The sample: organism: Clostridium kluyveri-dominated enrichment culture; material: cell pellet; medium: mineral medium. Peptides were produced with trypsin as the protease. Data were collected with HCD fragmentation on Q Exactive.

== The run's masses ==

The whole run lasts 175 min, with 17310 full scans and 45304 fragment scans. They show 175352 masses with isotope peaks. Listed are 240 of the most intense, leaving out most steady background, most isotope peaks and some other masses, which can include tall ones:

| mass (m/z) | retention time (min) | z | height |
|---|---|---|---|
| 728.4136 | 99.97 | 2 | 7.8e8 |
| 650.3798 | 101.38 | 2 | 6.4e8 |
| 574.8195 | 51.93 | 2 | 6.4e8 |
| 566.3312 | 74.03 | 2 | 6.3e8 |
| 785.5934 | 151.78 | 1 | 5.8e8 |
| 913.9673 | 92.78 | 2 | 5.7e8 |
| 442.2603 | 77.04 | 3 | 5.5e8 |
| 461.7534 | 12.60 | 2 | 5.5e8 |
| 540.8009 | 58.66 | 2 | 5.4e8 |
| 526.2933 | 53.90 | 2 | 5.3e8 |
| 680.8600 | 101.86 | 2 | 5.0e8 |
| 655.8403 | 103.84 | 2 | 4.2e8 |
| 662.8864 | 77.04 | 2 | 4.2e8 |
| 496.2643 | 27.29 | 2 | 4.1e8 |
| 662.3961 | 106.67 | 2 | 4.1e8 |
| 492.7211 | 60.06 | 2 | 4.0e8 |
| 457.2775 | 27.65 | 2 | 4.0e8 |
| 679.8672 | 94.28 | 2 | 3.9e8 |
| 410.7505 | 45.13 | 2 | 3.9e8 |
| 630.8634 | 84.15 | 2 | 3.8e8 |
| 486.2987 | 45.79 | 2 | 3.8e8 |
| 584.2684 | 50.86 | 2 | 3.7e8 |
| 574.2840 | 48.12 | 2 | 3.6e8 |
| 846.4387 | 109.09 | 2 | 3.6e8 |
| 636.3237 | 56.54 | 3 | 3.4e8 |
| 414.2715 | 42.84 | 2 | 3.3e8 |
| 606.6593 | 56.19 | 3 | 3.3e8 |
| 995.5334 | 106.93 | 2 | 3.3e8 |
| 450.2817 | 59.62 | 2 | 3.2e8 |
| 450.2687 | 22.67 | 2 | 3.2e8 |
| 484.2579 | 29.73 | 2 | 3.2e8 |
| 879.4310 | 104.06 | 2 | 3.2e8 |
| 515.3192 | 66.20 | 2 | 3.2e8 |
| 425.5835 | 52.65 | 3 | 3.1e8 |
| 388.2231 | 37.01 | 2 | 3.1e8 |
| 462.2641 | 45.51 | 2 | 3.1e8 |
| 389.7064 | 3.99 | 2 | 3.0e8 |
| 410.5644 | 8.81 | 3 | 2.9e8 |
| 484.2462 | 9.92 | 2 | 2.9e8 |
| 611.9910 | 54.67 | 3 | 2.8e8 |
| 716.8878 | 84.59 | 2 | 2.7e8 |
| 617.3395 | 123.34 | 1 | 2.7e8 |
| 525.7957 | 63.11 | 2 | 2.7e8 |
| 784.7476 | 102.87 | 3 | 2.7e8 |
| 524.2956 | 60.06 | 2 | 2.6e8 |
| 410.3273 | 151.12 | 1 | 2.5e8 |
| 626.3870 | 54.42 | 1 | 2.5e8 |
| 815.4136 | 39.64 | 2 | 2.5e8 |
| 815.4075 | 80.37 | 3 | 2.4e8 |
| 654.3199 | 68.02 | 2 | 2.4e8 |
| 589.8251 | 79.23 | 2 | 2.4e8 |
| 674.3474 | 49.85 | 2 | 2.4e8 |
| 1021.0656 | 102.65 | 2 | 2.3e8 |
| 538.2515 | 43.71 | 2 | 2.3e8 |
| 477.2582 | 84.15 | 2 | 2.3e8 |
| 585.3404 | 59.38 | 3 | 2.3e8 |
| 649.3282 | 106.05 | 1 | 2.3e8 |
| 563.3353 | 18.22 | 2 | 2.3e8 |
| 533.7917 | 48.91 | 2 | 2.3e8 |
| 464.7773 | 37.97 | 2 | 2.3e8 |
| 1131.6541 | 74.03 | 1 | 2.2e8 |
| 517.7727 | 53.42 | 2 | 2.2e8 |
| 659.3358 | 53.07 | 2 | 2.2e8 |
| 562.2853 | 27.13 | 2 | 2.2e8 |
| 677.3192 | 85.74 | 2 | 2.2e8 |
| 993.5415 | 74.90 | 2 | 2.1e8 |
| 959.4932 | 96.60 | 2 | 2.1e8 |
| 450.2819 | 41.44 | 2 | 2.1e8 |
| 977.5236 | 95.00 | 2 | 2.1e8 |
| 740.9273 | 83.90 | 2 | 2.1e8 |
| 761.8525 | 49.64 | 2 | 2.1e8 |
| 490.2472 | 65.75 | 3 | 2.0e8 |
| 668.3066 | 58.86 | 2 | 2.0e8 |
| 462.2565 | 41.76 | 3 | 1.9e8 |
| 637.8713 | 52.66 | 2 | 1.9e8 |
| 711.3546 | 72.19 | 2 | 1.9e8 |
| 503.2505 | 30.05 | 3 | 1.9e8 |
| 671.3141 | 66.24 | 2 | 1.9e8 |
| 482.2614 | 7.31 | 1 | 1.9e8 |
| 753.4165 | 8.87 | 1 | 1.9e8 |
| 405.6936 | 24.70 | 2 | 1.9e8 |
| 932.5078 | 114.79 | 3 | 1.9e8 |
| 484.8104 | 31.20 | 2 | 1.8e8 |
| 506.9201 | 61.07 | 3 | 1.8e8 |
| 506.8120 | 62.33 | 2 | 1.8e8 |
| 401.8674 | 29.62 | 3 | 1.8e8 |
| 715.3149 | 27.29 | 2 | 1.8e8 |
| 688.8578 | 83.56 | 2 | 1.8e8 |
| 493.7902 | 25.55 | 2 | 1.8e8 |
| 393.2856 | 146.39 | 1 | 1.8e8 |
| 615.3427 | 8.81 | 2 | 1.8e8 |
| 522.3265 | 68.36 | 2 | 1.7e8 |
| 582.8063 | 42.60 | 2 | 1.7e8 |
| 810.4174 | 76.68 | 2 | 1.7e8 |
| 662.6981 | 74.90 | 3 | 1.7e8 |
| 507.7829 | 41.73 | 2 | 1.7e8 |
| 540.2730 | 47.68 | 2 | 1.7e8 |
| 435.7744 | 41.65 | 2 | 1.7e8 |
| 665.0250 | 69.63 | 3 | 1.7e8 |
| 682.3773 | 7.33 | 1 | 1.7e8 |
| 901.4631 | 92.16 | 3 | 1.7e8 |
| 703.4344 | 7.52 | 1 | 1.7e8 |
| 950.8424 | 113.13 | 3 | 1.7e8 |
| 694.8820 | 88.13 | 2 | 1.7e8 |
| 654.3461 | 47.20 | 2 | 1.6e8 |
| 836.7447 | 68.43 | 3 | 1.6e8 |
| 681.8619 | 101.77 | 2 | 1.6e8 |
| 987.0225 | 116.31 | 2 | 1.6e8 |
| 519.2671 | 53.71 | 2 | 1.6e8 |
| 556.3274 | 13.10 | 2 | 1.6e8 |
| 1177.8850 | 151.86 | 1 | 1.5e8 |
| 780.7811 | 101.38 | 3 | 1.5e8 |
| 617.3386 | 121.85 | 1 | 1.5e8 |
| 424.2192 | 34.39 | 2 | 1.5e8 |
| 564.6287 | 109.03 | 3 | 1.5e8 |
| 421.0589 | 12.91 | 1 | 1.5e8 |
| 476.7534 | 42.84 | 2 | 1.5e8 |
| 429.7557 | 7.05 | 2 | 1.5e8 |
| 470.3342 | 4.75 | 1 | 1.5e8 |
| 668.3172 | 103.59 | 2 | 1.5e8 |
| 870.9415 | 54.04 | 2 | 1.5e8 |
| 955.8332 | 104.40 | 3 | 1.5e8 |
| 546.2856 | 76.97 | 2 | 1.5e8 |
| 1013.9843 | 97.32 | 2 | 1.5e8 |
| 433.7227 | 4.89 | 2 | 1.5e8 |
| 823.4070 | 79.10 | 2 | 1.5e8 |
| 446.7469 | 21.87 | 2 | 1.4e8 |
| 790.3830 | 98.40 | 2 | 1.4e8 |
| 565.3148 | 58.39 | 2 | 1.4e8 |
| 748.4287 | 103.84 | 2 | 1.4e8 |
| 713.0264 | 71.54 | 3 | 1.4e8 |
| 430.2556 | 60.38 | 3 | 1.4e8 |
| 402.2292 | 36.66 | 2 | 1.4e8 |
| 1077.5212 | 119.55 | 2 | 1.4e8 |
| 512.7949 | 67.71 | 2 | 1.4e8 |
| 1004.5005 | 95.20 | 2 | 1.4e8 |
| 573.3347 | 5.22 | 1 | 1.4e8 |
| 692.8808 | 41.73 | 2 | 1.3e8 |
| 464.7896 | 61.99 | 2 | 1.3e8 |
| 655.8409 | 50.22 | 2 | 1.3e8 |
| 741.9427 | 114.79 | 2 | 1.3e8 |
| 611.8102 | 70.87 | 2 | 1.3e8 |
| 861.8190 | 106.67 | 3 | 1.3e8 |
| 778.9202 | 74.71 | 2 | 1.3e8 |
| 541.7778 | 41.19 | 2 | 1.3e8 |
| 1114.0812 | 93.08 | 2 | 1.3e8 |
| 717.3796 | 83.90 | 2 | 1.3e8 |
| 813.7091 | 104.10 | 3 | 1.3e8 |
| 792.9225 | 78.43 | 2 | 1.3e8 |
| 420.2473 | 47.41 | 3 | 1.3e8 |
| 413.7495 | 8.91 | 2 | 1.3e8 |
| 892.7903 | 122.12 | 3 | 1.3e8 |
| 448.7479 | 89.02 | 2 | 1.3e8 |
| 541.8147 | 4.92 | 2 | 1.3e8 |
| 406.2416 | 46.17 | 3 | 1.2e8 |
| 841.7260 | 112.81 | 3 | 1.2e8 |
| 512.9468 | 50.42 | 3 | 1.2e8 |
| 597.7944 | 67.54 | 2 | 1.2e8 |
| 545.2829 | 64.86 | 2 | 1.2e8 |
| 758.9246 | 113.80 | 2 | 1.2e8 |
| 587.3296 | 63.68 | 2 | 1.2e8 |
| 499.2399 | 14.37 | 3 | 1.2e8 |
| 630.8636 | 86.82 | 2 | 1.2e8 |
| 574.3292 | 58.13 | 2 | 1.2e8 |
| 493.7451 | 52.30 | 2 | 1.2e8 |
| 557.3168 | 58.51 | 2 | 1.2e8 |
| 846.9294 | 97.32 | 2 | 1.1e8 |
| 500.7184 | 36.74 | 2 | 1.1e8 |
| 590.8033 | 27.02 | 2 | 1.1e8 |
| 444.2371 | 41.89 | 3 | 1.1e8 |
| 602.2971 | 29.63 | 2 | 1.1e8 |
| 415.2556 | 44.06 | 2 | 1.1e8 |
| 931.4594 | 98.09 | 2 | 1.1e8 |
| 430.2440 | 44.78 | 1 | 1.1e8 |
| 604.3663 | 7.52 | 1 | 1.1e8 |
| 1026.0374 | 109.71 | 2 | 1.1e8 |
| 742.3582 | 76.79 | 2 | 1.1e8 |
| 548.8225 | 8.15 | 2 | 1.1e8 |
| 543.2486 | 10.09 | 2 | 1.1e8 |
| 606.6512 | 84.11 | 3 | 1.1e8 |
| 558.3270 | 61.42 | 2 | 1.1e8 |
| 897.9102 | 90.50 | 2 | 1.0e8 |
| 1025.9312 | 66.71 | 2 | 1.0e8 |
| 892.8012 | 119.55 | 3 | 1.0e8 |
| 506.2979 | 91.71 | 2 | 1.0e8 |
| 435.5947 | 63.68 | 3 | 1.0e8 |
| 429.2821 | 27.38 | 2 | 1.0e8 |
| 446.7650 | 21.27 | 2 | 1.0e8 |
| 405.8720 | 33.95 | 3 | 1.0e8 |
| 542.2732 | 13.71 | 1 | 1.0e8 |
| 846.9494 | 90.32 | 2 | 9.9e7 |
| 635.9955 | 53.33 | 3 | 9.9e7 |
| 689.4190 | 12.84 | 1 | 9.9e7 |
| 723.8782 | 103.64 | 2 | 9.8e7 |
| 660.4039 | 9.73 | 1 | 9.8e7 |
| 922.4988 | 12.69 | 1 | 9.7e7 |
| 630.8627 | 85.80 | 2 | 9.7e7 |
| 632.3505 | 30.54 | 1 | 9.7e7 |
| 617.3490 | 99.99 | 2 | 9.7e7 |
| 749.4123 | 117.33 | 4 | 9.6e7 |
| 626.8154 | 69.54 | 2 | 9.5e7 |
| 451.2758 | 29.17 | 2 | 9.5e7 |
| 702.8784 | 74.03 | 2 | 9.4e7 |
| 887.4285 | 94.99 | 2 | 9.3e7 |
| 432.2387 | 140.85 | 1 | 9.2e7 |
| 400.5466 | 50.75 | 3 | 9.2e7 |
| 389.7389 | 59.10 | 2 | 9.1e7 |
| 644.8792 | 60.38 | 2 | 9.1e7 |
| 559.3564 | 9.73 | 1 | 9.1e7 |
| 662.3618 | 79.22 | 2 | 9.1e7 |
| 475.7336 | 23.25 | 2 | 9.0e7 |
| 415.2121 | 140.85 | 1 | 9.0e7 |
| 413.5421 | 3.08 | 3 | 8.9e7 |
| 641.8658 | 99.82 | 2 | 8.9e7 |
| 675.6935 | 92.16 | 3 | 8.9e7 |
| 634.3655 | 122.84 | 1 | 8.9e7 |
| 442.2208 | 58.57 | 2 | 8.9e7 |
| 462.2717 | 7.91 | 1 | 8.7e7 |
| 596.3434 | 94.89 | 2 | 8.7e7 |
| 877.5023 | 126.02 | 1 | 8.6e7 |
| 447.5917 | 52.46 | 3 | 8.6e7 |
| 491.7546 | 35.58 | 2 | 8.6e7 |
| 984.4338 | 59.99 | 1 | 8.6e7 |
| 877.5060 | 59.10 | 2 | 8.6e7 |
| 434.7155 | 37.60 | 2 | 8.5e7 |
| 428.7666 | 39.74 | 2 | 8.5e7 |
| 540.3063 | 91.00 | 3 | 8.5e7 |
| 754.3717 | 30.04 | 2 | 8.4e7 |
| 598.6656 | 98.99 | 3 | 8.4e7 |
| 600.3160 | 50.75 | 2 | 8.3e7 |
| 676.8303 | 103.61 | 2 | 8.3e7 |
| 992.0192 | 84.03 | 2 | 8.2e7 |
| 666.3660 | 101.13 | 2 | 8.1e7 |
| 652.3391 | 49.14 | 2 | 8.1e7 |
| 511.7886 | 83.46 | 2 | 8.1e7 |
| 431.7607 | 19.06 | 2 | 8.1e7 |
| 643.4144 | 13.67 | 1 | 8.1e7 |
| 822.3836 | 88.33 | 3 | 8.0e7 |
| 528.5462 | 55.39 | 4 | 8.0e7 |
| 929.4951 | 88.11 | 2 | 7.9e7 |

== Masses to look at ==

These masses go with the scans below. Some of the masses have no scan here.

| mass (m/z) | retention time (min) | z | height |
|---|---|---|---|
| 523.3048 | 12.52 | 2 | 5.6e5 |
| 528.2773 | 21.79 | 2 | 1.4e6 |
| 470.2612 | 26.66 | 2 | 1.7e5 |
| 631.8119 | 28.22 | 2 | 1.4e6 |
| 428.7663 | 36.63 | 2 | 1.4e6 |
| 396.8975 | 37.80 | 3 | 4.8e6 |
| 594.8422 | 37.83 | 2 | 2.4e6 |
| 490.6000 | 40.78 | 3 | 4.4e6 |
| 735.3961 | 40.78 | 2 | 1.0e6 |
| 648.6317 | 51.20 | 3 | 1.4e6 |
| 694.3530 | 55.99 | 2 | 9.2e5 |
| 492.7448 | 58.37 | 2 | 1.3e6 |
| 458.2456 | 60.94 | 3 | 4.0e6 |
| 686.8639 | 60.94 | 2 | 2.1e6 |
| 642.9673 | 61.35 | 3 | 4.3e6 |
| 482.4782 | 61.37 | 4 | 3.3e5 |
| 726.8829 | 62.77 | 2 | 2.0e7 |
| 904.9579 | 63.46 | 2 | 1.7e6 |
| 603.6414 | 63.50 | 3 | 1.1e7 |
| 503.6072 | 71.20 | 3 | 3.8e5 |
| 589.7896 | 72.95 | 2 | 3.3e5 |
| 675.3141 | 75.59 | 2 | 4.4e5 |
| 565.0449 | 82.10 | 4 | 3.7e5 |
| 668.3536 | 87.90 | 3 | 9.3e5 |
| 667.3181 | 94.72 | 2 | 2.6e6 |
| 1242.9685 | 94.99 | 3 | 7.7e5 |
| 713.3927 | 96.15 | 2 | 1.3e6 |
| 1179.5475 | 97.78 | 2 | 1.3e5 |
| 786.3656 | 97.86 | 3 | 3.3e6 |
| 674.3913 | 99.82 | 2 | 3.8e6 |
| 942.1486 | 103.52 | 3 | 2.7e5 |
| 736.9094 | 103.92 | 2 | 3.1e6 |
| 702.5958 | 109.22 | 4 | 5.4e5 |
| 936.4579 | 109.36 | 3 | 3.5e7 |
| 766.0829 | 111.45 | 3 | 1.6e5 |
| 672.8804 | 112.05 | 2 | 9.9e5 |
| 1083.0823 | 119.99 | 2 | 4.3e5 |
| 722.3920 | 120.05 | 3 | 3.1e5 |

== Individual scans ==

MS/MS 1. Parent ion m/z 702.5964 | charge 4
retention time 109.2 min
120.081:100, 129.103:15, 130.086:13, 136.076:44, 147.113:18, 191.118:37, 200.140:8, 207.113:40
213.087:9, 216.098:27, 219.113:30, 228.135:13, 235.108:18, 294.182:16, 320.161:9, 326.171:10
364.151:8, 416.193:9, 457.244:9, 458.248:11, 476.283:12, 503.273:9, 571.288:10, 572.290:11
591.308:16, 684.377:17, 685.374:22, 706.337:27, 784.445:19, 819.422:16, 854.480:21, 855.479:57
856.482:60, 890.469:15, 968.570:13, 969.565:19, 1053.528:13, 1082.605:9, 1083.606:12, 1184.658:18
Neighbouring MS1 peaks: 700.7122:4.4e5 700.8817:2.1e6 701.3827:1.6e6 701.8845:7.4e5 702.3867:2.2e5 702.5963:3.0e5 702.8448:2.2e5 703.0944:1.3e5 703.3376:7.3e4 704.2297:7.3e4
Peak assignments:
mz,ion
120.081,Imm-F
136.076,Imm-Y
207.113,a2
235.108,b2
364.151,b3
476.283,y4
591.308,y5
706.337,y6
819.422,y7
1053.528,y9
Matches:
- SFELTEDSSKPFVTSVYALDDSTIR: fairly high, 90%

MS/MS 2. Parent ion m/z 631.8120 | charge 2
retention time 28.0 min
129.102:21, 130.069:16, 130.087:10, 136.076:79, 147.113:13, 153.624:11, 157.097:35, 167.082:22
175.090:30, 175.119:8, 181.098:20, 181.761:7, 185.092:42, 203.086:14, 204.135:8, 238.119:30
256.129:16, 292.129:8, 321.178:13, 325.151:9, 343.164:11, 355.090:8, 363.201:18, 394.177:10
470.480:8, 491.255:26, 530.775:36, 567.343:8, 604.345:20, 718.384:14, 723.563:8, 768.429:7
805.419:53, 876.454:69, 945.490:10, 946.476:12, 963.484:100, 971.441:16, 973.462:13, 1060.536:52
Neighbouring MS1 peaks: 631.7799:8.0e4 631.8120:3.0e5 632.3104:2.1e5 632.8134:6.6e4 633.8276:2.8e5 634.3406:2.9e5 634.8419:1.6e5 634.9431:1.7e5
Peak assignments:
mz,ion
157.097,internal PS-28
167.082,internal PS-18
175.090,a2
175.119,y1
185.092,internal PS
203.086,b2
238.119,internal APS-18
256.129,internal APS
343.164,internal PSAS
363.201,y3
491.255,y4
530.775,y10(2+)
604.345,y5
718.384,y6
805.419,y7
876.454,y8
945.490,y9-18
946.476,y9-17
963.484,y9
1060.536,y10
Matches:
- MAPSASNLQSTR: high, 99%

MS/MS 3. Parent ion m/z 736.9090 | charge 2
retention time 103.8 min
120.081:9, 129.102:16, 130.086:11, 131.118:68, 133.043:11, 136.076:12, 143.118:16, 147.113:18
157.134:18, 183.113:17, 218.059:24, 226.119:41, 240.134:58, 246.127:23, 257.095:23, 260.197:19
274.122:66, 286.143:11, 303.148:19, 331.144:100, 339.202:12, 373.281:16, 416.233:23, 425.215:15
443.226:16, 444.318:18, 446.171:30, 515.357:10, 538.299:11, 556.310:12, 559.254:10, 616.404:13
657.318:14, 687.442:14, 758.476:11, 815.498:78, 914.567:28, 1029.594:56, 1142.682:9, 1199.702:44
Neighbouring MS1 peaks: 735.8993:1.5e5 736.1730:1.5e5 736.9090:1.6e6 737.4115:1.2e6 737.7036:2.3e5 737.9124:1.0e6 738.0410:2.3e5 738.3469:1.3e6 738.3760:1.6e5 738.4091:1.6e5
Peak assignments:
mz,ion
129.102,y1-18
130.086,y1-17
133.043,Imm-C(cam)
147.113,y1
218.059,internal C(+57.02)G
246.127,a2
260.197,y2
274.122,b2
286.143,internal GID
303.148,a3
331.144,b3
373.281,y3
444.318,y4
446.171,internal C(+57.02)GID
515.357,y5
559.254,b5
616.404,y6
687.442,y7
758.476,y8
815.498,y9
914.567,y10
1029.594,y11
1142.682,y12
1199.702,y13
Matches:
- LC(+57.02)GIDVGAATAAILK: high, 99%

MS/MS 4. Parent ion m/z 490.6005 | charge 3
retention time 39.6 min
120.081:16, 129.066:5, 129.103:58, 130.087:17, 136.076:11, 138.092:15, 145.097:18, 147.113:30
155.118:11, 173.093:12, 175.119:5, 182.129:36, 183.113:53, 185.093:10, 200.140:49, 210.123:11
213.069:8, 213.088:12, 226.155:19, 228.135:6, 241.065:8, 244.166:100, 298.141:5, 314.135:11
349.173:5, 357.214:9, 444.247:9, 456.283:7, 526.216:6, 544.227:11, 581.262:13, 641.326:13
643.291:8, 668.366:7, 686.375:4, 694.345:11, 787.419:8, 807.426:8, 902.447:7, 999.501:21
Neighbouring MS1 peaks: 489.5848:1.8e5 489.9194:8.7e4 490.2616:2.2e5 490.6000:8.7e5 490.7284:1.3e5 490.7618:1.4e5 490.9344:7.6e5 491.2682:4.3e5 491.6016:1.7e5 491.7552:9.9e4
Peak assignments:
mz,ion
129.103,y1-18
130.087,y1-17
147.113,y1
200.140,a2
210.123,b2-18
226.155,y2-18
228.135,b2
244.166,y2
314.135,internal PDT
357.214,internal EVK
456.283,internal VKID
544.227,internal PDTTE
643.291,internal PDTTEV
Matches:
- QVPDTTEVKIDPK: fairly high, 90%

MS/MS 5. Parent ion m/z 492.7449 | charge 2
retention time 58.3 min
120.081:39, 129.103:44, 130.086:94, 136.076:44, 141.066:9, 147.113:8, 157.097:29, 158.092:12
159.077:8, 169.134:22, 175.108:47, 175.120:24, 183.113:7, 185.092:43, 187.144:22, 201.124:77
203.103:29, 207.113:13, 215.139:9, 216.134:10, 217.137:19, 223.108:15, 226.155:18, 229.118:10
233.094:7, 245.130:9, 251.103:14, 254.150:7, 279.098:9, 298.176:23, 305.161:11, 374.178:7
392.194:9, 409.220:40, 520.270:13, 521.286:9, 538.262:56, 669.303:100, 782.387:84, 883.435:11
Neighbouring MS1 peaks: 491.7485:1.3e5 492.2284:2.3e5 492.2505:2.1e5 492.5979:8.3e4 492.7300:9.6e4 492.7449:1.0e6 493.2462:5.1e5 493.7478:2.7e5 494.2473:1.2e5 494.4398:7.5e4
Peak assignments:
mz,ion
120.081,Imm-F
158.092,y1-17
175.108,a2
175.120,y1
185.092,b2-18
187.144,internal TL-28
203.103,b2
215.139,internal TL
217.137,internal LM-28
245.130,internal LM
298.176,b3-18
305.161,y2-17
392.194,y3-17
409.220,y3
538.262,y4
669.303,y5
782.387,y6
883.435,y7
Matches:
- TTLMESFR: high, 99%

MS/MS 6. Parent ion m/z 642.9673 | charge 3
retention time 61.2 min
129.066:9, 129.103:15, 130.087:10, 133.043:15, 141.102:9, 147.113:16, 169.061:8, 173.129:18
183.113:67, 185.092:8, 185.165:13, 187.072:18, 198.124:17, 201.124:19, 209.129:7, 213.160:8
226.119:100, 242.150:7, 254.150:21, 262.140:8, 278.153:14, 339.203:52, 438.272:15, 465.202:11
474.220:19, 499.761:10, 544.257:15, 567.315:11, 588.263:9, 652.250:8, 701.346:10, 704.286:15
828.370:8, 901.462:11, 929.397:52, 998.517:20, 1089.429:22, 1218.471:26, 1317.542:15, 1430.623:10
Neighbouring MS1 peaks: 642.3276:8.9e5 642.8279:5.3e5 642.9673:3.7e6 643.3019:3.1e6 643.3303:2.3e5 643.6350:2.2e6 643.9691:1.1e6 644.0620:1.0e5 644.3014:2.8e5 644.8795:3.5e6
Peak assignments:
mz,ion
129.103,y1-18
130.087,y1-17
133.043,Imm-C(cam)
147.113,y1
173.129,a2
183.113,b2-18
185.165,internal LV-28
198.124,internal PQ-28
201.124,b2
213.160,internal LV
226.119,internal PQ
242.150,internal QL
254.150,b3-18
278.153,y2
339.203,internal PQL
438.272,internal PQLV
465.202,y7(2+)
544.257,y4
567.315,internal PQLVE
652.250,internal PQC(+57.02)HE
704.286,y5
828.370,y13(2+)
929.397,y7
1089.429,y8
1218.471,y9
1317.542,y10
1430.623,y11
Matches:
- LSAPQLVEC(+57.02)PQC(+57.02)HEMK: high, 99%

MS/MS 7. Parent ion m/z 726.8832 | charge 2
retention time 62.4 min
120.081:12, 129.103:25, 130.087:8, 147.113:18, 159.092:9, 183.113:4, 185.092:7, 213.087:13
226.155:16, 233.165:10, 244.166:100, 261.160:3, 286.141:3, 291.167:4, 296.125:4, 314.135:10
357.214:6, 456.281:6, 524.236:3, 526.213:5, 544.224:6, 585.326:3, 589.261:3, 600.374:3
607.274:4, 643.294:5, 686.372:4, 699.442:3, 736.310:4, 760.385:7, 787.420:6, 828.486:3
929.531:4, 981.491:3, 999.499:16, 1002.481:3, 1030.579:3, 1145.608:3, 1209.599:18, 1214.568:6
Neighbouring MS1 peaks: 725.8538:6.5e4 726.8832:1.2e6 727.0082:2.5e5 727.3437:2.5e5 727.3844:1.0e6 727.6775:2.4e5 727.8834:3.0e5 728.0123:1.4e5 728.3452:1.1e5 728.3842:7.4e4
Peak assignments:
mz,ion
129.103,y1-18
130.087,y1-17
147.113,y1
183.113,a2
185.092,internal PD-28
213.087,internal PD
226.155,y2-18
244.166,y2
296.125,internal PDT-18
314.135,internal PDT
357.214,internal EVK
456.281,internal VKID
524.236,b5
544.224,internal PDTTE
600.374,y5
607.274,b6-18
643.294,internal PDTTEV
699.442,y6
736.310,b7-18
828.486,y7
929.531,y8
981.491,b9
1030.579,y9
1145.608,y10
1209.599,b11
Matches:
- (-17.03)-QVPDTTEVKIDPK: high, 99%

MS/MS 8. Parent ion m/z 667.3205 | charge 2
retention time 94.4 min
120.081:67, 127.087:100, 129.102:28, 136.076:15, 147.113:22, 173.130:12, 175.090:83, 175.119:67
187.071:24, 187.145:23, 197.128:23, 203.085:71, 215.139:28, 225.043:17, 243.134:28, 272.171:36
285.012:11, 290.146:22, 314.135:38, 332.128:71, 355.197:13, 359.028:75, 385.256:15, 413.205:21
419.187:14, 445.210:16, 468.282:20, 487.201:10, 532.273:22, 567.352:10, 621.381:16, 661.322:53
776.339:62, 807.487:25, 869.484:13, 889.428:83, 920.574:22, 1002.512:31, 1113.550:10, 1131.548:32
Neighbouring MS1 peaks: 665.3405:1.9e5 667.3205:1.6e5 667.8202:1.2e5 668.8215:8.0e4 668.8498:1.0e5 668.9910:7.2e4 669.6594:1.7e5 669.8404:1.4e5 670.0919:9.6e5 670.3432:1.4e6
Peak assignments:
mz,ion
175.090,a2
175.119,y1
203.085,b2
215.139,internal EI-28
243.134,internal EI
290.146,y2
332.128,b3
419.187,y3
445.210,b4
487.201,internal DEIE
532.273,y4
661.322,y5
776.339,y6
889.428,y7
1002.512,y8
1113.550,y9-18
1131.548,y9
Matches:
- AMEIIDEIEDR: high, 99%

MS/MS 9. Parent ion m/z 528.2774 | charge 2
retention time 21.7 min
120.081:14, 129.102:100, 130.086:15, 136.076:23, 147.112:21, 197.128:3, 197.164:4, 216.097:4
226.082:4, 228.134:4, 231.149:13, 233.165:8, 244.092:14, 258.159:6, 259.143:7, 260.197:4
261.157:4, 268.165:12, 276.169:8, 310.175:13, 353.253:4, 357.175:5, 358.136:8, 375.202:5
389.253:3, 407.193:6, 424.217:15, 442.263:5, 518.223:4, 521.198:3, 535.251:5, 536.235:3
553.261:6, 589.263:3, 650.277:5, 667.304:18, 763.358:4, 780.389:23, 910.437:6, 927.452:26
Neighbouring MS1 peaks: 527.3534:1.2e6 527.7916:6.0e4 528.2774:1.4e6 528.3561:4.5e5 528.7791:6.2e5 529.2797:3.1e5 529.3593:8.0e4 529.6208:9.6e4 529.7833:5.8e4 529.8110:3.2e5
Peak assignments:
mz,ion
120.081,Imm-F
129.102,y1-18
130.086,y1-17
136.076,Imm-Y
147.112,y1
216.097,internal NE-28
226.082,internal NE-18
228.134,internal IN
233.165,internal FI-28
244.092,internal NE
258.159,b2-18
259.143,b2-17
261.157,internal FI
276.169,b2
310.175,y2
357.175,internal INE
358.136,internal NEN
375.202,internal FIN
389.253,b3
407.193,y3-17
424.217,y3
521.198,internal NENY
535.251,y4-18
536.235,y4-17
553.261,y4
650.277,y5-17
667.304,y5
763.358,y6-17
780.389,y6
910.437,y7-17
927.452,y7
Matches:
- KFINENYK: high, 99%

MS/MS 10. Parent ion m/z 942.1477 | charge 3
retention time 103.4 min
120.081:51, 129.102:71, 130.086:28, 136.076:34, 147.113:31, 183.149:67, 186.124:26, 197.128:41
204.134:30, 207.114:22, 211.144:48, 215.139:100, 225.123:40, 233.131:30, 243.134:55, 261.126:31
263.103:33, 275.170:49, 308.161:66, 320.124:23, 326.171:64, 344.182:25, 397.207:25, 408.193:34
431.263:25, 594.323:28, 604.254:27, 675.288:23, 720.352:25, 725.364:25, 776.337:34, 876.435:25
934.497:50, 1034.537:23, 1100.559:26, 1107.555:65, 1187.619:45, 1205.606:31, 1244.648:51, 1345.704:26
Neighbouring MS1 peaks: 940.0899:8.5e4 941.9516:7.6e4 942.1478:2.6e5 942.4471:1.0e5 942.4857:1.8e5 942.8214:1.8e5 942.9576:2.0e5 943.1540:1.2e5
Peak assignments:
mz,ion
120.081,Imm-F
129.102,y1-18
130.086,y1-17
136.076,Imm-Y
147.113,y1
215.139,a2
225.123,b2-18
243.134,b2
326.171,b3-18
344.182,b3
397.207,b4-18
934.497,y9
1100.559,y21(2+)
Matches:
- EITAPIVGTFYSSPSPDKPSFVNVGSK: low, 60%

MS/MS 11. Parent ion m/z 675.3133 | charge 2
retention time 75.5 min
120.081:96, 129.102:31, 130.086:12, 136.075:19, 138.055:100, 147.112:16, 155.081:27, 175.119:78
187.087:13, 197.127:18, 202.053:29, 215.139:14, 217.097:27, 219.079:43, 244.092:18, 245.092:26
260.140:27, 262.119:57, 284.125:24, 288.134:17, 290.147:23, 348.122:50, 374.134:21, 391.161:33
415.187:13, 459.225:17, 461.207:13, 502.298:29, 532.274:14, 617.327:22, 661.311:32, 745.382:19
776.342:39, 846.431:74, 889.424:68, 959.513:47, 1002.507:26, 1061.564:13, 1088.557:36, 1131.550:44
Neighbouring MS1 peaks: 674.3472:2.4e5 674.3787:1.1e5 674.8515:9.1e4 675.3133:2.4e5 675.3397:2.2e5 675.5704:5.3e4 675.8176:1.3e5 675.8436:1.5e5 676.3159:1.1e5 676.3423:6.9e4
Compared with scan 8, the neutral mass is about 15.99 Da heavier. Recurring here: scan 8's y1, y2, y4, y5, y6, y7, y8 and y9. Moved by the same mass: that scan's b3 to 348.122, b4 to 461.207.
Peak assignments:
mz,ion
155.081,b2-64
175.119,y1
219.079,b2
284.125,b3-64
290.147,y2
348.122,b3
461.207,b4
532.274,y4
661.311,y5
776.342,y6
889.424,y7
1002.507,y8
1131.550,y9
Matches:
- AM(+15.99)EIIDEIEDR: high, 99%

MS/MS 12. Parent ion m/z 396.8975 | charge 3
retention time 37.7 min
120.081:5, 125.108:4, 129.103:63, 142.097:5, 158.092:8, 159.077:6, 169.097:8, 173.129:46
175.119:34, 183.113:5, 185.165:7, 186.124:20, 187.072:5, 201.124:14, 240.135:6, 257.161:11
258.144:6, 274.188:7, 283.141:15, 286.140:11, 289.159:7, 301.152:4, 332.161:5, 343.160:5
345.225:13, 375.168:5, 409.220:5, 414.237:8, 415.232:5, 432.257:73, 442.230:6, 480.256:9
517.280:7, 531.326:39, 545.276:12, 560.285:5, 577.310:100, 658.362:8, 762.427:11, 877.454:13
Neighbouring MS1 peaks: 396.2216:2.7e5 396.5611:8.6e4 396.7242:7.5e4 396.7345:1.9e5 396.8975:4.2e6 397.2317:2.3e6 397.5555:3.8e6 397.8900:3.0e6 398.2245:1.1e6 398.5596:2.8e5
Peak assignments:
mz,ion
158.092,y1-17
175.119,y1
240.135,internal VSA-18
257.161,y2-17
258.144,internal VSA
274.188,y2
286.140,internal DAV
345.225,y3
375.168,b3
414.237,internal KDAV
415.232,y4-17
432.257,y4
517.280,a5
531.326,y5
545.276,b5
658.362,b6
Matches:
- MKDAVIVSAVR: high, 99%

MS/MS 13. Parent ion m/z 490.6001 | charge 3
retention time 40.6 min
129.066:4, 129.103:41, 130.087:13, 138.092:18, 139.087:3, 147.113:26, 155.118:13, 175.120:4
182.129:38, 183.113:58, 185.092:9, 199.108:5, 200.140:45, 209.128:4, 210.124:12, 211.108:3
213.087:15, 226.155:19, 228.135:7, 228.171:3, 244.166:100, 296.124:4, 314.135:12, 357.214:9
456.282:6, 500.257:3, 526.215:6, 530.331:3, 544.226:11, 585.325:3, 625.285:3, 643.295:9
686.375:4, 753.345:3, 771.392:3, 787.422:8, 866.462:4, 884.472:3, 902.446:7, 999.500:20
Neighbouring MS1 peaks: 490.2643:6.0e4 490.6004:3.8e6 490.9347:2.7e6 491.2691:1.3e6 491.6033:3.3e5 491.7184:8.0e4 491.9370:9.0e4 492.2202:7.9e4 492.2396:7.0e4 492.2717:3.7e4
The same precursor as scan 4. Shared peaks include that scan's b2, y1 and y2.
Peak assignments:
mz,ion
129.103,y1-18
130.087,y1-17
147.113,y1
200.140,a2
210.124,b2-18
211.108,b2-17
226.155,y2-18
228.135,b2
244.166,y2
296.124,internal PDT-18
314.135,internal PDT
357.214,internal EVK
456.282,internal VKID
544.226,internal PDTTE
625.285,b6-17
643.295,internal PDTTEV
753.345,b7-18
Matches:
- QVPDTTEVKIDPK: fairly high, 90%

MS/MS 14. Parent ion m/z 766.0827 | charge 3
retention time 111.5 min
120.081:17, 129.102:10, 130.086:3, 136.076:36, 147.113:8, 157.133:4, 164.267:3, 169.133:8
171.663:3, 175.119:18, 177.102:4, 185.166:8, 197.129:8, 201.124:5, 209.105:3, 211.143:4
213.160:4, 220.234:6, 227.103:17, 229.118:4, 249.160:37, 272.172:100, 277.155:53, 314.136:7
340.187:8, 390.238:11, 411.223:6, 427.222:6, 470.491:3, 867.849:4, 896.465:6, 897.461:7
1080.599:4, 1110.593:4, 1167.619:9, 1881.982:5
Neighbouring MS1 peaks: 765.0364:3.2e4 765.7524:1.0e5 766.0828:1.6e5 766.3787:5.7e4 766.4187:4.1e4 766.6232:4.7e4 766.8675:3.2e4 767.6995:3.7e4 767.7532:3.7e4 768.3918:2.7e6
Peak assignments:
mz,ion
136.076,Imm-Y
175.119,y1
185.166,internal LV-28
213.160,internal LV
227.103,internal PE
249.160,a2
272.172,y2
277.155,b2
314.136,internal SPE
340.187,internal PEI
390.238,b3
411.223,internal PEIA
427.222,internal SPEI
896.465,y8
1167.619,y11
Matches:
- IYLVSPEIAAASALTGHITDPR via the M+1 peak: fairly high, 90%

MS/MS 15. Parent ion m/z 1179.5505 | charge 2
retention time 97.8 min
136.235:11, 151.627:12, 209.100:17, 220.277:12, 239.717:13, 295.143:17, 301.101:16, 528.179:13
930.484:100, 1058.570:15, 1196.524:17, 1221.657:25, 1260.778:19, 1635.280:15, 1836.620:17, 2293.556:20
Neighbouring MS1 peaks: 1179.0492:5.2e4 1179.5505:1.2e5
Peak assignments:
mz,ion
295.143,b2
930.484,y9
1058.570,y10
1221.657,y11
Matches:
- FFYAGDC(+57.02)FQYKPGAAIVSC(+57.02)R via the M+1 peak: low, 60%

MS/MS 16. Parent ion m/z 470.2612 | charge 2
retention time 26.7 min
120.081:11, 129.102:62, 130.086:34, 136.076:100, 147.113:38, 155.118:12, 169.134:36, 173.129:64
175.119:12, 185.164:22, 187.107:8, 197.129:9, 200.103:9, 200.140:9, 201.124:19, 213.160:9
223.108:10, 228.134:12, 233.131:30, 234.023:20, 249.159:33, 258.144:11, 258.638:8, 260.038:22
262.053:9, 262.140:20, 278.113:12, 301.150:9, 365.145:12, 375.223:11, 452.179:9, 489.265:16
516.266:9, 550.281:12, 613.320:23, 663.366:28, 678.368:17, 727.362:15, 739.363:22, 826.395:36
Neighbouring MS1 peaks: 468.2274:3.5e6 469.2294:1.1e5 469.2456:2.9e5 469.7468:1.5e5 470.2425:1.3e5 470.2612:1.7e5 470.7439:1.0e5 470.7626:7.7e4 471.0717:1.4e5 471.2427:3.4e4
Peak assignments:
mz,ion
129.102,y1-18
130.086,y1-17
136.076,Imm-Y
147.113,y1
249.159,a2
550.281,y5
663.366,y6
Matches:
- YLLTNSTK: fairly high, 90%

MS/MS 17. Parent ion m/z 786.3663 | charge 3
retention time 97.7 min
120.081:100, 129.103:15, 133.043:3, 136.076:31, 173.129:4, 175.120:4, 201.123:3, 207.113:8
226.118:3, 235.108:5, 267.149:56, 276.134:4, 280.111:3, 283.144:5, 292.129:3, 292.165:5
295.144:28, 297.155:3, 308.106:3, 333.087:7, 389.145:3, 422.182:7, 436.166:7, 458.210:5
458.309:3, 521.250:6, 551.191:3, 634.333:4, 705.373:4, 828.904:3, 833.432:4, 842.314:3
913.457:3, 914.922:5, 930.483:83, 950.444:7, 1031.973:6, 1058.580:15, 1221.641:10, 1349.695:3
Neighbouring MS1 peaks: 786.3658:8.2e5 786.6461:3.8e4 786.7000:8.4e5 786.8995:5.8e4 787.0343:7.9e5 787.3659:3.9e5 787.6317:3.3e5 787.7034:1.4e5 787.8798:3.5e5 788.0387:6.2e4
Peak assignments:
mz,ion
120.081,Imm-F
133.043,Imm-C(cam)
136.076,Imm-Y
175.120,y1
207.113,internal YA-28
226.118,internal PGA
235.108,internal YA
267.149,a2
276.134,internal FQ
280.111,internal C(+57.02)F-28
292.129,internal QY
292.165,internal YK
295.144,b2
297.155,internal PGAA
308.106,internal C(+57.02)F
333.087,internal GDC(+57.02)
422.182,y3
436.166,internal C(+57.02)FQ
458.210,b3
521.250,y4
551.191,internal DC(+57.02)FQ
634.333,y5
705.373,y6
828.904,y14(2+)
833.432,y8
913.457,y9-17
914.922,y16(2+)
930.483,y9
950.444,y17(2+)
1031.973,y18(2+)
1058.580,y10
1221.641,y11
1349.695,y12
Matches:
- FFYAGDC(+57.02)FQYKPGAAIVSC(+57.02)R: high, 99%

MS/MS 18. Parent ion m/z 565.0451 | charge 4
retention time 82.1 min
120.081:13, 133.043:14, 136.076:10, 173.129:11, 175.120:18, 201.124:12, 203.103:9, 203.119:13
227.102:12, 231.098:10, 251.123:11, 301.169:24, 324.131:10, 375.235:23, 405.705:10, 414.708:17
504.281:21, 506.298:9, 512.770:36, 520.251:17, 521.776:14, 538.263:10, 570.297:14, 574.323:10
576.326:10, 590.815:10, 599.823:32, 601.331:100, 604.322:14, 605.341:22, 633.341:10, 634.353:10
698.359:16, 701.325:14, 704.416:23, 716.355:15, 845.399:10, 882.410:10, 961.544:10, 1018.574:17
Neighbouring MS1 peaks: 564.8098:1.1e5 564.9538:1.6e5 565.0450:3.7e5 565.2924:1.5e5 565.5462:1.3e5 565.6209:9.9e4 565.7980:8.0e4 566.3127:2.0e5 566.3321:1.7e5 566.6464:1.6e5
Peak assignments:
mz,ion
136.076,Imm-Y
173.129,internal SL-28
175.120,y1
201.124,internal SL
203.103,internal TE-28
227.102,internal PE
231.098,internal TE
301.169,y5(2+)
375.235,y3
405.705,b7-18(2+)
414.708,b7(2+)
504.281,y4
512.770,b9-18(2+)
521.776,b9(2+)
576.326,a5
590.815,b11-18(2+)
599.823,b11(2+)
601.331,y5
604.322,b5
716.355,y6
845.399,y7
Matches:
- RGYNIHSLTVGITEDPEISR: high, 99%

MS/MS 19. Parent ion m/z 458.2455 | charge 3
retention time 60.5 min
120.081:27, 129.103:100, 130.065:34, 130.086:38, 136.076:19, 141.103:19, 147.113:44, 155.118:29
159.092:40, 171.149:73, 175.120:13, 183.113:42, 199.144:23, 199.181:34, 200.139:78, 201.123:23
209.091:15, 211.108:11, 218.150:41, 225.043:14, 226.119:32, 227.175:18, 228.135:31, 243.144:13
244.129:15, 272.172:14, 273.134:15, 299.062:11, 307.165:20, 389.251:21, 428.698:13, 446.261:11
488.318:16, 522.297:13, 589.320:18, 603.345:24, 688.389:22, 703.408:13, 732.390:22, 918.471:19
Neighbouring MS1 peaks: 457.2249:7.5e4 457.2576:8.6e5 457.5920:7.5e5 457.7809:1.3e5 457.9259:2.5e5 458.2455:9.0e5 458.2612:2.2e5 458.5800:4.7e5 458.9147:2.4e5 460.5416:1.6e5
Peak assignments:
mz,ion
129.103,y1-18
130.086,y1-17
147.113,y1
159.092,Imm-W
200.139,a2
211.108,b2-17
228.135,b2
389.251,y3
488.318,y4
603.345,y5
732.390,y6
918.471,y7
Matches:
- NLINWEDVNKK: high, 99%

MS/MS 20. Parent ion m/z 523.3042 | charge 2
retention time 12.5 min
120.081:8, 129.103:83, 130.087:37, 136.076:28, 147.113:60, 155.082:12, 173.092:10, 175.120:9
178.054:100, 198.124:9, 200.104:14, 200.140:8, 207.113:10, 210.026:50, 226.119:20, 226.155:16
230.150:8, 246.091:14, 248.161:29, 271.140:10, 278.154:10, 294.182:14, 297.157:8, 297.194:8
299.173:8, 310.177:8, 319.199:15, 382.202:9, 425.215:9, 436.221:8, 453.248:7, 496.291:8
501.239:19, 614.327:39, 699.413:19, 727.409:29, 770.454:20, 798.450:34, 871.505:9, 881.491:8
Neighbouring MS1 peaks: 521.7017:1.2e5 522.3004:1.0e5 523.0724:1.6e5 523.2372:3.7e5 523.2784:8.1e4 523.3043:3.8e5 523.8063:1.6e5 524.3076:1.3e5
Peak assignments:
mz,ion
129.103,y1-18
130.087,y1-17
147.113,y1
230.150,y2-18
248.161,y2
319.199,y3
501.239,b4
614.327,b5
699.413,a6
727.409,b6
770.454,a7
798.450,b7
881.491,b8-18
Matches:
- TRNELLATK: fairly high, 95%

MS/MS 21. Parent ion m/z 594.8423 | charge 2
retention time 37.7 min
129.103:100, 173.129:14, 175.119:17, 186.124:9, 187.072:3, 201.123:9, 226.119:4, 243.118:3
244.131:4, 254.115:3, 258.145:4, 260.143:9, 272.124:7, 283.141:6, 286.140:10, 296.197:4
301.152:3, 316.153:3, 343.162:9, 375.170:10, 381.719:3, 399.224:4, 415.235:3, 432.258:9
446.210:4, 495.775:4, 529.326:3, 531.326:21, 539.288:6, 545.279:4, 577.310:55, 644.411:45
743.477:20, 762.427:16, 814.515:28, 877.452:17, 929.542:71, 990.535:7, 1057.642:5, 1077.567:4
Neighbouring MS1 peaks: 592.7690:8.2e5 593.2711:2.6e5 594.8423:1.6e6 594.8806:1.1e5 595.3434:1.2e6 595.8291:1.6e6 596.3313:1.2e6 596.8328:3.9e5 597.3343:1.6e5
Same neutral mass as scan 12, in a different charge state and at about the same time. The peaks in common include that scan's b3, b5, y1, y4 and y5.
Peak assignments:
mz,ion
175.119,y1
187.072,internal DA
243.118,b2-17
244.131,internal KD
258.145,internal VSA
260.143,b2
286.140,internal DAV
375.170,b3
399.224,internal DAVI
415.235,y4-17
432.258,y4
446.210,b4
529.326,y10(2+)
531.326,y5
545.279,b5
644.411,y6
743.477,y7
814.515,y8
929.542,y9
1057.642,y10
Matches:
- MKDAVIVSAVR: high, 99%

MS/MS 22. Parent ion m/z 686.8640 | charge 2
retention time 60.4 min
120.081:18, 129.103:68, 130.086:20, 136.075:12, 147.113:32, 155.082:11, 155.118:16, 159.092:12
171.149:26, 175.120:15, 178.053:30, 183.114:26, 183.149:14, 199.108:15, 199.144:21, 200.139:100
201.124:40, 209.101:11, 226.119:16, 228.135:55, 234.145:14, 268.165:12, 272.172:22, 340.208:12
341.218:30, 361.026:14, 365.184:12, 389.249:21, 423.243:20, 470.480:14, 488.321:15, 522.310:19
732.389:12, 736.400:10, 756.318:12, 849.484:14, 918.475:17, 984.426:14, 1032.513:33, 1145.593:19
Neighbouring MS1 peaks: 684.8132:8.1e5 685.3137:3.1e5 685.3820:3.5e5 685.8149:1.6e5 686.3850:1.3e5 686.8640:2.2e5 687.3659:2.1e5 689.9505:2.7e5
The same neutral mass as scan 19, at another charge and at about the same time. Shared peaks include that scan's b2, y1, y3, y4, y6 and y7.
Peak assignments:
mz,ion
129.103,y1-18
130.086,y1-17
147.113,y1
159.092,Imm-W
200.139,a2
228.135,b2
341.218,b3
389.249,y3
488.321,y4
732.389,y6
918.475,y7
1032.513,y8
1145.593,y9
Matches:
- NLINWEDVNKK: high, 99%

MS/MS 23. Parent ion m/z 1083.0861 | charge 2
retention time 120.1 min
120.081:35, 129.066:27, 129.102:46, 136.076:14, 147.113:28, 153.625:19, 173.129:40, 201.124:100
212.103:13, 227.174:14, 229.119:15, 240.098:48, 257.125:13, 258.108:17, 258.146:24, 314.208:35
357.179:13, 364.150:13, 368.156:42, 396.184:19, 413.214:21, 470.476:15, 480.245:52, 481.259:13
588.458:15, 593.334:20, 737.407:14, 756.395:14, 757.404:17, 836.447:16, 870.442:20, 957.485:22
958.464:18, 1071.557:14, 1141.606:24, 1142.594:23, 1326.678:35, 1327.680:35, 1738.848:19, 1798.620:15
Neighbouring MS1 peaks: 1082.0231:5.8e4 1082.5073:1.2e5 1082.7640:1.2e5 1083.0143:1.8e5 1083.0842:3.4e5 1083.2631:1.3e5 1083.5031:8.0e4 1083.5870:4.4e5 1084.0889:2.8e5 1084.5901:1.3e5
Peak assignments:
mz,ion
120.081,Imm-F
129.066,internal GA
129.102,y1-18
136.076,Imm-Y
147.113,y1
173.129,a2
201.124,b2
227.174,internal II
257.125,internal GQA
258.146,y2-18
314.208,b3
413.214,internal NIGQ
480.245,y4
593.334,y5
756.395,y6
870.442,y7
957.485,y8
1141.606,y10
1326.678,y12
1327.680,y12 M+1
1738.848,y17
Matches:
- TVIIGAGNIGQAISNYIGFEK: high, 99%

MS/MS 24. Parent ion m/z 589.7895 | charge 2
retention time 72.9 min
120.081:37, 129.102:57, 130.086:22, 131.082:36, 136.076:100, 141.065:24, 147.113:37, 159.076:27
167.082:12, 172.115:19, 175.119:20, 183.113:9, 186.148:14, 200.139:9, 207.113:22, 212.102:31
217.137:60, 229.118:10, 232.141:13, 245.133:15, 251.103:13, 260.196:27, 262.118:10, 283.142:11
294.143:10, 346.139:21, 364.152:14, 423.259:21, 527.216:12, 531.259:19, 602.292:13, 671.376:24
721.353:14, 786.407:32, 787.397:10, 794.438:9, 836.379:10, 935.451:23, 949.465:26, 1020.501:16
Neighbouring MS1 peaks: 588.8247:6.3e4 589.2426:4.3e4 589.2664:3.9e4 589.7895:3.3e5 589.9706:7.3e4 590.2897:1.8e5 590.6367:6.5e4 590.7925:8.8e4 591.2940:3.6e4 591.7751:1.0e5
Peak assignments:
mz,ion
120.081,Imm-F
129.102,y1-18
130.086,y1-17
131.082,a2
136.076,Imm-Y
141.065,b2-18
147.113,y1
159.076,b2
212.102,b3-18
260.196,y2
346.139,internal DTF-18
364.152,internal DTF
423.259,y3
527.216,internal YDTF
671.376,y5
786.407,y6
949.465,y7
1020.501,y8
Matches:
- ASAYDTFYLK: high, 99%

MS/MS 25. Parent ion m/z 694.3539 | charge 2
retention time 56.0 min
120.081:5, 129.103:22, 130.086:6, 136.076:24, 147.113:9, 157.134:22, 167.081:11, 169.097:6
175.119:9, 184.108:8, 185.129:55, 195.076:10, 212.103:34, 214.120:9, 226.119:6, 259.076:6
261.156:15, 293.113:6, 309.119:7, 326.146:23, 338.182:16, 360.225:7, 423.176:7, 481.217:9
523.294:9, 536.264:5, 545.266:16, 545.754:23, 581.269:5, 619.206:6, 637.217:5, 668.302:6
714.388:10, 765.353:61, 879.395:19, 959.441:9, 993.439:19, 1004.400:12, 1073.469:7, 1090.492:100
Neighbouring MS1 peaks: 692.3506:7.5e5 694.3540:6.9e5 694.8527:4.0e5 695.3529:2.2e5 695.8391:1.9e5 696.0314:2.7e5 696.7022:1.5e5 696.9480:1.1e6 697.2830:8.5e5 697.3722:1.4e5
Peak assignments:
mz,ion
136.076,Imm-Y
157.134,a2
175.119,y1
184.108,internal PN-28
185.129,b2
212.103,internal PN
293.113,internal EY
326.146,internal PNN
338.182,y2
545.754,y9(2+)
581.269,y4
668.302,y5
765.353,y6
879.395,y7
993.439,y8
1073.469,y9-17
1090.492,y9
Matches:
- IAIPNNPSNEYR: high, 99%

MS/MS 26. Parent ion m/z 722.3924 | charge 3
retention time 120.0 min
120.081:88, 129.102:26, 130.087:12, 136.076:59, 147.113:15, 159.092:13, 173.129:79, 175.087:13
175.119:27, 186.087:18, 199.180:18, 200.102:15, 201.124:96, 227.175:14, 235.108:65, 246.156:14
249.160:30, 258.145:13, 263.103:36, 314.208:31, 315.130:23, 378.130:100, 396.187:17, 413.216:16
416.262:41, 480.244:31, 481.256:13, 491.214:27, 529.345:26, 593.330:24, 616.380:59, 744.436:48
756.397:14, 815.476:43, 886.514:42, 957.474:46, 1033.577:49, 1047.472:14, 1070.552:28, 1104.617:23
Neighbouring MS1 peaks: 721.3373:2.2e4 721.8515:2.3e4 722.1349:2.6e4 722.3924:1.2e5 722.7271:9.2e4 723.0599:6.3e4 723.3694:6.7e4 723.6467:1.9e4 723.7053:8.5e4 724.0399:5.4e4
Same neutral mass as scan 23, at another charge and at about the same time. Recurring here: that scan's b2, b3, y1, y4, y5, y6 and y8.
Peak assignments:
mz,ion
120.081,Imm-F
129.102,y1-18
130.087,y1-17
136.076,Imm-Y
147.113,y1
173.129,a2
186.087,internal GAG
201.124,b2
258.145,y2-18
314.208,b3
413.216,internal NIGQ
480.244,y4
593.330,y5
756.397,y6
957.474,y8
1070.552,y9
Matches:
- TVIIGAGNIGQAISNYIGFEK: fairly high, 90%

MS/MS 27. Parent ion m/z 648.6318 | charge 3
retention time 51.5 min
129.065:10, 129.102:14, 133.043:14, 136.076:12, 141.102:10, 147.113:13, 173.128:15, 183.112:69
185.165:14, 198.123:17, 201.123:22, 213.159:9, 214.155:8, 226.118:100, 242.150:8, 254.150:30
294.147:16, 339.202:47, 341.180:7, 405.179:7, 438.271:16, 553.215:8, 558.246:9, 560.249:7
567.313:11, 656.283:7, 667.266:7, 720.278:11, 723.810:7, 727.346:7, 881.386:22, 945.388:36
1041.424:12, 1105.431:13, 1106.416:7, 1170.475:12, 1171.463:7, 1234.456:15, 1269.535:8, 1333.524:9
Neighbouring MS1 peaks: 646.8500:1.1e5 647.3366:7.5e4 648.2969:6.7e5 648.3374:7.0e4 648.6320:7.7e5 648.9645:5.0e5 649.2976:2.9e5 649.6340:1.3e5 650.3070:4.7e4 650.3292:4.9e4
Peak assignments:
mz,ion
129.102,y1-18
133.043,Imm-C(cam)
147.113,y1
173.128,a2
183.112,b2-18
185.165,internal LV-28
198.123,internal PQ-28
201.123,b2
213.159,internal LV
214.155,internal QL-28
226.118,internal PQ
242.150,internal QL
254.150,b3-18
294.147,y2
339.202,internal PQL
405.179,y3-18
438.271,internal PQLV
553.215,y8(2+)
560.249,y4
567.313,internal PQLVE
656.283,y5-64
667.266,y10(2+)
720.278,y5
723.810,y11(2+)
727.346,internal PQLVEC(+57.02)
881.386,y7-64
945.388,y7
1041.424,y8-64
1105.431,y8
1234.456,y9
1269.535,y10-64
1333.524,y10
Matches:
- LSAPQLVEC(+57.02)PQC(+57.02)HEM(+15.99)K via the M+1 peak: high, 98%

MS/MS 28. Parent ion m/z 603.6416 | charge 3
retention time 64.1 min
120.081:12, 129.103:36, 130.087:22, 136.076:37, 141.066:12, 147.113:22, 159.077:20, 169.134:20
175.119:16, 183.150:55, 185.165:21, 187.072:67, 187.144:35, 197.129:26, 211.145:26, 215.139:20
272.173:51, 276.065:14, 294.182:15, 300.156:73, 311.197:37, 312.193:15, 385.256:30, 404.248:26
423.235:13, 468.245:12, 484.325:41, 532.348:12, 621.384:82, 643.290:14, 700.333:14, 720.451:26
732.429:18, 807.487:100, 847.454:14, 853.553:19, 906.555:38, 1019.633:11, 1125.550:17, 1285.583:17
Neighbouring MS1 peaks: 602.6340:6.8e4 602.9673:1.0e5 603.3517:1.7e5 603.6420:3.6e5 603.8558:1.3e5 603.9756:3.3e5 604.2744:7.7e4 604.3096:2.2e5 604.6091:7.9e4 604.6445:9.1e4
Peak assignments:
mz,ion
129.103,y1-18
130.087,y1-17
136.076,Imm-Y
147.113,y1
169.134,a2
197.129,b2
294.182,internal PLT-18
312.193,internal PLT
404.248,y4
532.348,y5
643.290,y11(2+)
700.333,internal PLTIC(+57.02)D
732.429,y7
847.454,y8
1125.550,y10
1285.583,y11
Matches:
- VPLTIC(+57.02)DYDAEKGTVK: high, 99%

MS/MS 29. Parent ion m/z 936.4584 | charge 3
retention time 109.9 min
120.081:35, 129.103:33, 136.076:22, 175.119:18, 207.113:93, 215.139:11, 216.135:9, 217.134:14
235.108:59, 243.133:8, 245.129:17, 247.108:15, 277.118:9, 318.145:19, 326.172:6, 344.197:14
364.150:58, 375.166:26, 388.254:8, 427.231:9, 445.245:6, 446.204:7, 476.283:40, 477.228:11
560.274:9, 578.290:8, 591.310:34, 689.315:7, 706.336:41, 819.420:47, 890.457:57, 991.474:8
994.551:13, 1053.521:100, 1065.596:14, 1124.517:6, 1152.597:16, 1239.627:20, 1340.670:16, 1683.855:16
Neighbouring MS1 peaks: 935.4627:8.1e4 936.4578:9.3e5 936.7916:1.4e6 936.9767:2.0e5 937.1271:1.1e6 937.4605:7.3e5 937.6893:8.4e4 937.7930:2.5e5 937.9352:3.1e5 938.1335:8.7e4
The same neutral mass as scan 1, in a different charge state. The peaks in common include that scan's b2, b3, y4, y5, y6, y7 and y9.
Peak assignments:
mz,ion
120.081,Imm-F
136.076,Imm-Y
175.119,y1
207.113,a2
215.139,internal LT
216.135,internal SK
217.134,internal PF-28
235.108,b2
243.133,internal EL
245.129,internal PF
277.118,internal FE
344.197,internal PFV
364.150,b3
445.245,internal PFVT
476.283,y4
560.274,b5-18
591.310,y5
689.315,b6-18
706.336,y6
819.420,y7
890.457,y8
1053.521,y9
1124.517,b10
1152.597,y10
1239.627,y11
1340.670,y12
1683.855,y15
Matches:
- SFELTEDSSKPFVTSVYALDDSTIR: high, 99%

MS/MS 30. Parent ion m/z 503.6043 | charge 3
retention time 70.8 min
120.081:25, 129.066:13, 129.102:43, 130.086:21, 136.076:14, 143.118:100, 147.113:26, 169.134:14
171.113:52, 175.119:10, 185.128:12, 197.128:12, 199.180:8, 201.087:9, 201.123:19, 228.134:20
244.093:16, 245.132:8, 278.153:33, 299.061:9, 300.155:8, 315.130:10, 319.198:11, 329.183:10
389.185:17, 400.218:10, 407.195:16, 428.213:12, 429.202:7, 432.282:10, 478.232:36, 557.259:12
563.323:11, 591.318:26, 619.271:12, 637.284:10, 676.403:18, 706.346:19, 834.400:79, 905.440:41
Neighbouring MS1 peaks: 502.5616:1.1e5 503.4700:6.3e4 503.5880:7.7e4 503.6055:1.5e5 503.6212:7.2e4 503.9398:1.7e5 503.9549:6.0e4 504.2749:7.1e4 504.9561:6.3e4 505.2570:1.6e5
Peak assignments:
mz,ion
129.102,y1-18
130.086,y1-17
136.076,Imm-Y
147.113,y1
201.123,y2-17
319.198,y3
389.185,b3-18
407.195,b3
432.282,y4
563.323,y5
619.271,b5-18
637.284,b5
676.403,y6
Matches:
- KDYETPVIMLTAK: high, 99%

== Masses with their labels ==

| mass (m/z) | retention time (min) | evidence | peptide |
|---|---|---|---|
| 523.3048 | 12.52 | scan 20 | TRNELLATK |
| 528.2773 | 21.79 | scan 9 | KFINENYK |
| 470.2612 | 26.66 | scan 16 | YLLTNSTK |
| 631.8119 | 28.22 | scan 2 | MAPSASNLQSTR |
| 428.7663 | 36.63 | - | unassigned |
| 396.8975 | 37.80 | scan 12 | MKDAVIVSAVR |
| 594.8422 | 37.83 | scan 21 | MKDAVIVSAVR |
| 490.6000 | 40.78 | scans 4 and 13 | QVPDTTEVKIDPK |
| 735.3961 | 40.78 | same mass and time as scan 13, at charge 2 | QVPDTTEVKIDPK |
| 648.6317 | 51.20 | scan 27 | LSAPQLVEC(+57.02)PQC(+57.02)HEM(+15.99)K via the M+1 peak |
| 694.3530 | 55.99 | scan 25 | IAIPNNPSNEYR |
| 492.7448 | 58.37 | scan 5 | TTLMESFR |
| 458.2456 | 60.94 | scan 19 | NLINWEDVNKK |
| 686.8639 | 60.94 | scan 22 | NLINWEDVNKK |
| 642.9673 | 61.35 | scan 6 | LSAPQLVEC(+57.02)PQC(+57.02)HEMK |
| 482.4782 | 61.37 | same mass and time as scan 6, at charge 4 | LSAPQLVEC(+57.02)PQC(+57.02)HEMK |
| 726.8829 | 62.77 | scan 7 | (-17.03)-QVPDTTEVKIDPK |
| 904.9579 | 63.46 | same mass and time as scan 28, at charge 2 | VPLTIC(+57.02)DYDAEKGTVK |
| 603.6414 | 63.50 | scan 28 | VPLTIC(+57.02)DYDAEKGTVK |
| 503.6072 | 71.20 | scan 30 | KDYETPVIMLTAK |
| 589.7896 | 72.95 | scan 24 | ASAYDTFYLK |
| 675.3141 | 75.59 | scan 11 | AM(+15.99)EIIDEIEDR |
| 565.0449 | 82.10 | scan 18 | RGYNIHSLTVGITEDPEISR |
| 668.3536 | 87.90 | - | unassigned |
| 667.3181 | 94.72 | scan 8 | AMEIIDEIEDR |
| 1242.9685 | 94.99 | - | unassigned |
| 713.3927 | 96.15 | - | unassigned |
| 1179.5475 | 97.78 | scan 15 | FFYAGDC(+57.02)FQYKPGAAIVSC(+57.02)R via the M+1 peak (uncertain) |
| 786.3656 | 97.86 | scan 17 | FFYAGDC(+57.02)FQYKPGAAIVSC(+57.02)R |
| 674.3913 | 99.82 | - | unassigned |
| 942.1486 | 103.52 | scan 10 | EITAPIVGTFYSSPSPDKPSFVNVGSK (uncertain) |
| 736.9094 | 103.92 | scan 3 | LC(+57.02)GIDVGAATAAILK |
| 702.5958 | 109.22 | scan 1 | SFELTEDSSKPFVTSVYALDDSTIR |
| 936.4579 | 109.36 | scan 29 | SFELTEDSSKPFVTSVYALDDSTIR |
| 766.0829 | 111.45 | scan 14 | IYLVSPEIAAASALTGHITDPR via the M+1 peak |
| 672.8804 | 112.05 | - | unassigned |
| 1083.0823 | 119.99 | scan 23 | TVIIGAGNIGQAISNYIGFEK |
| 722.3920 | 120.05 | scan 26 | TVIIGAGNIGQAISNYIGFEK |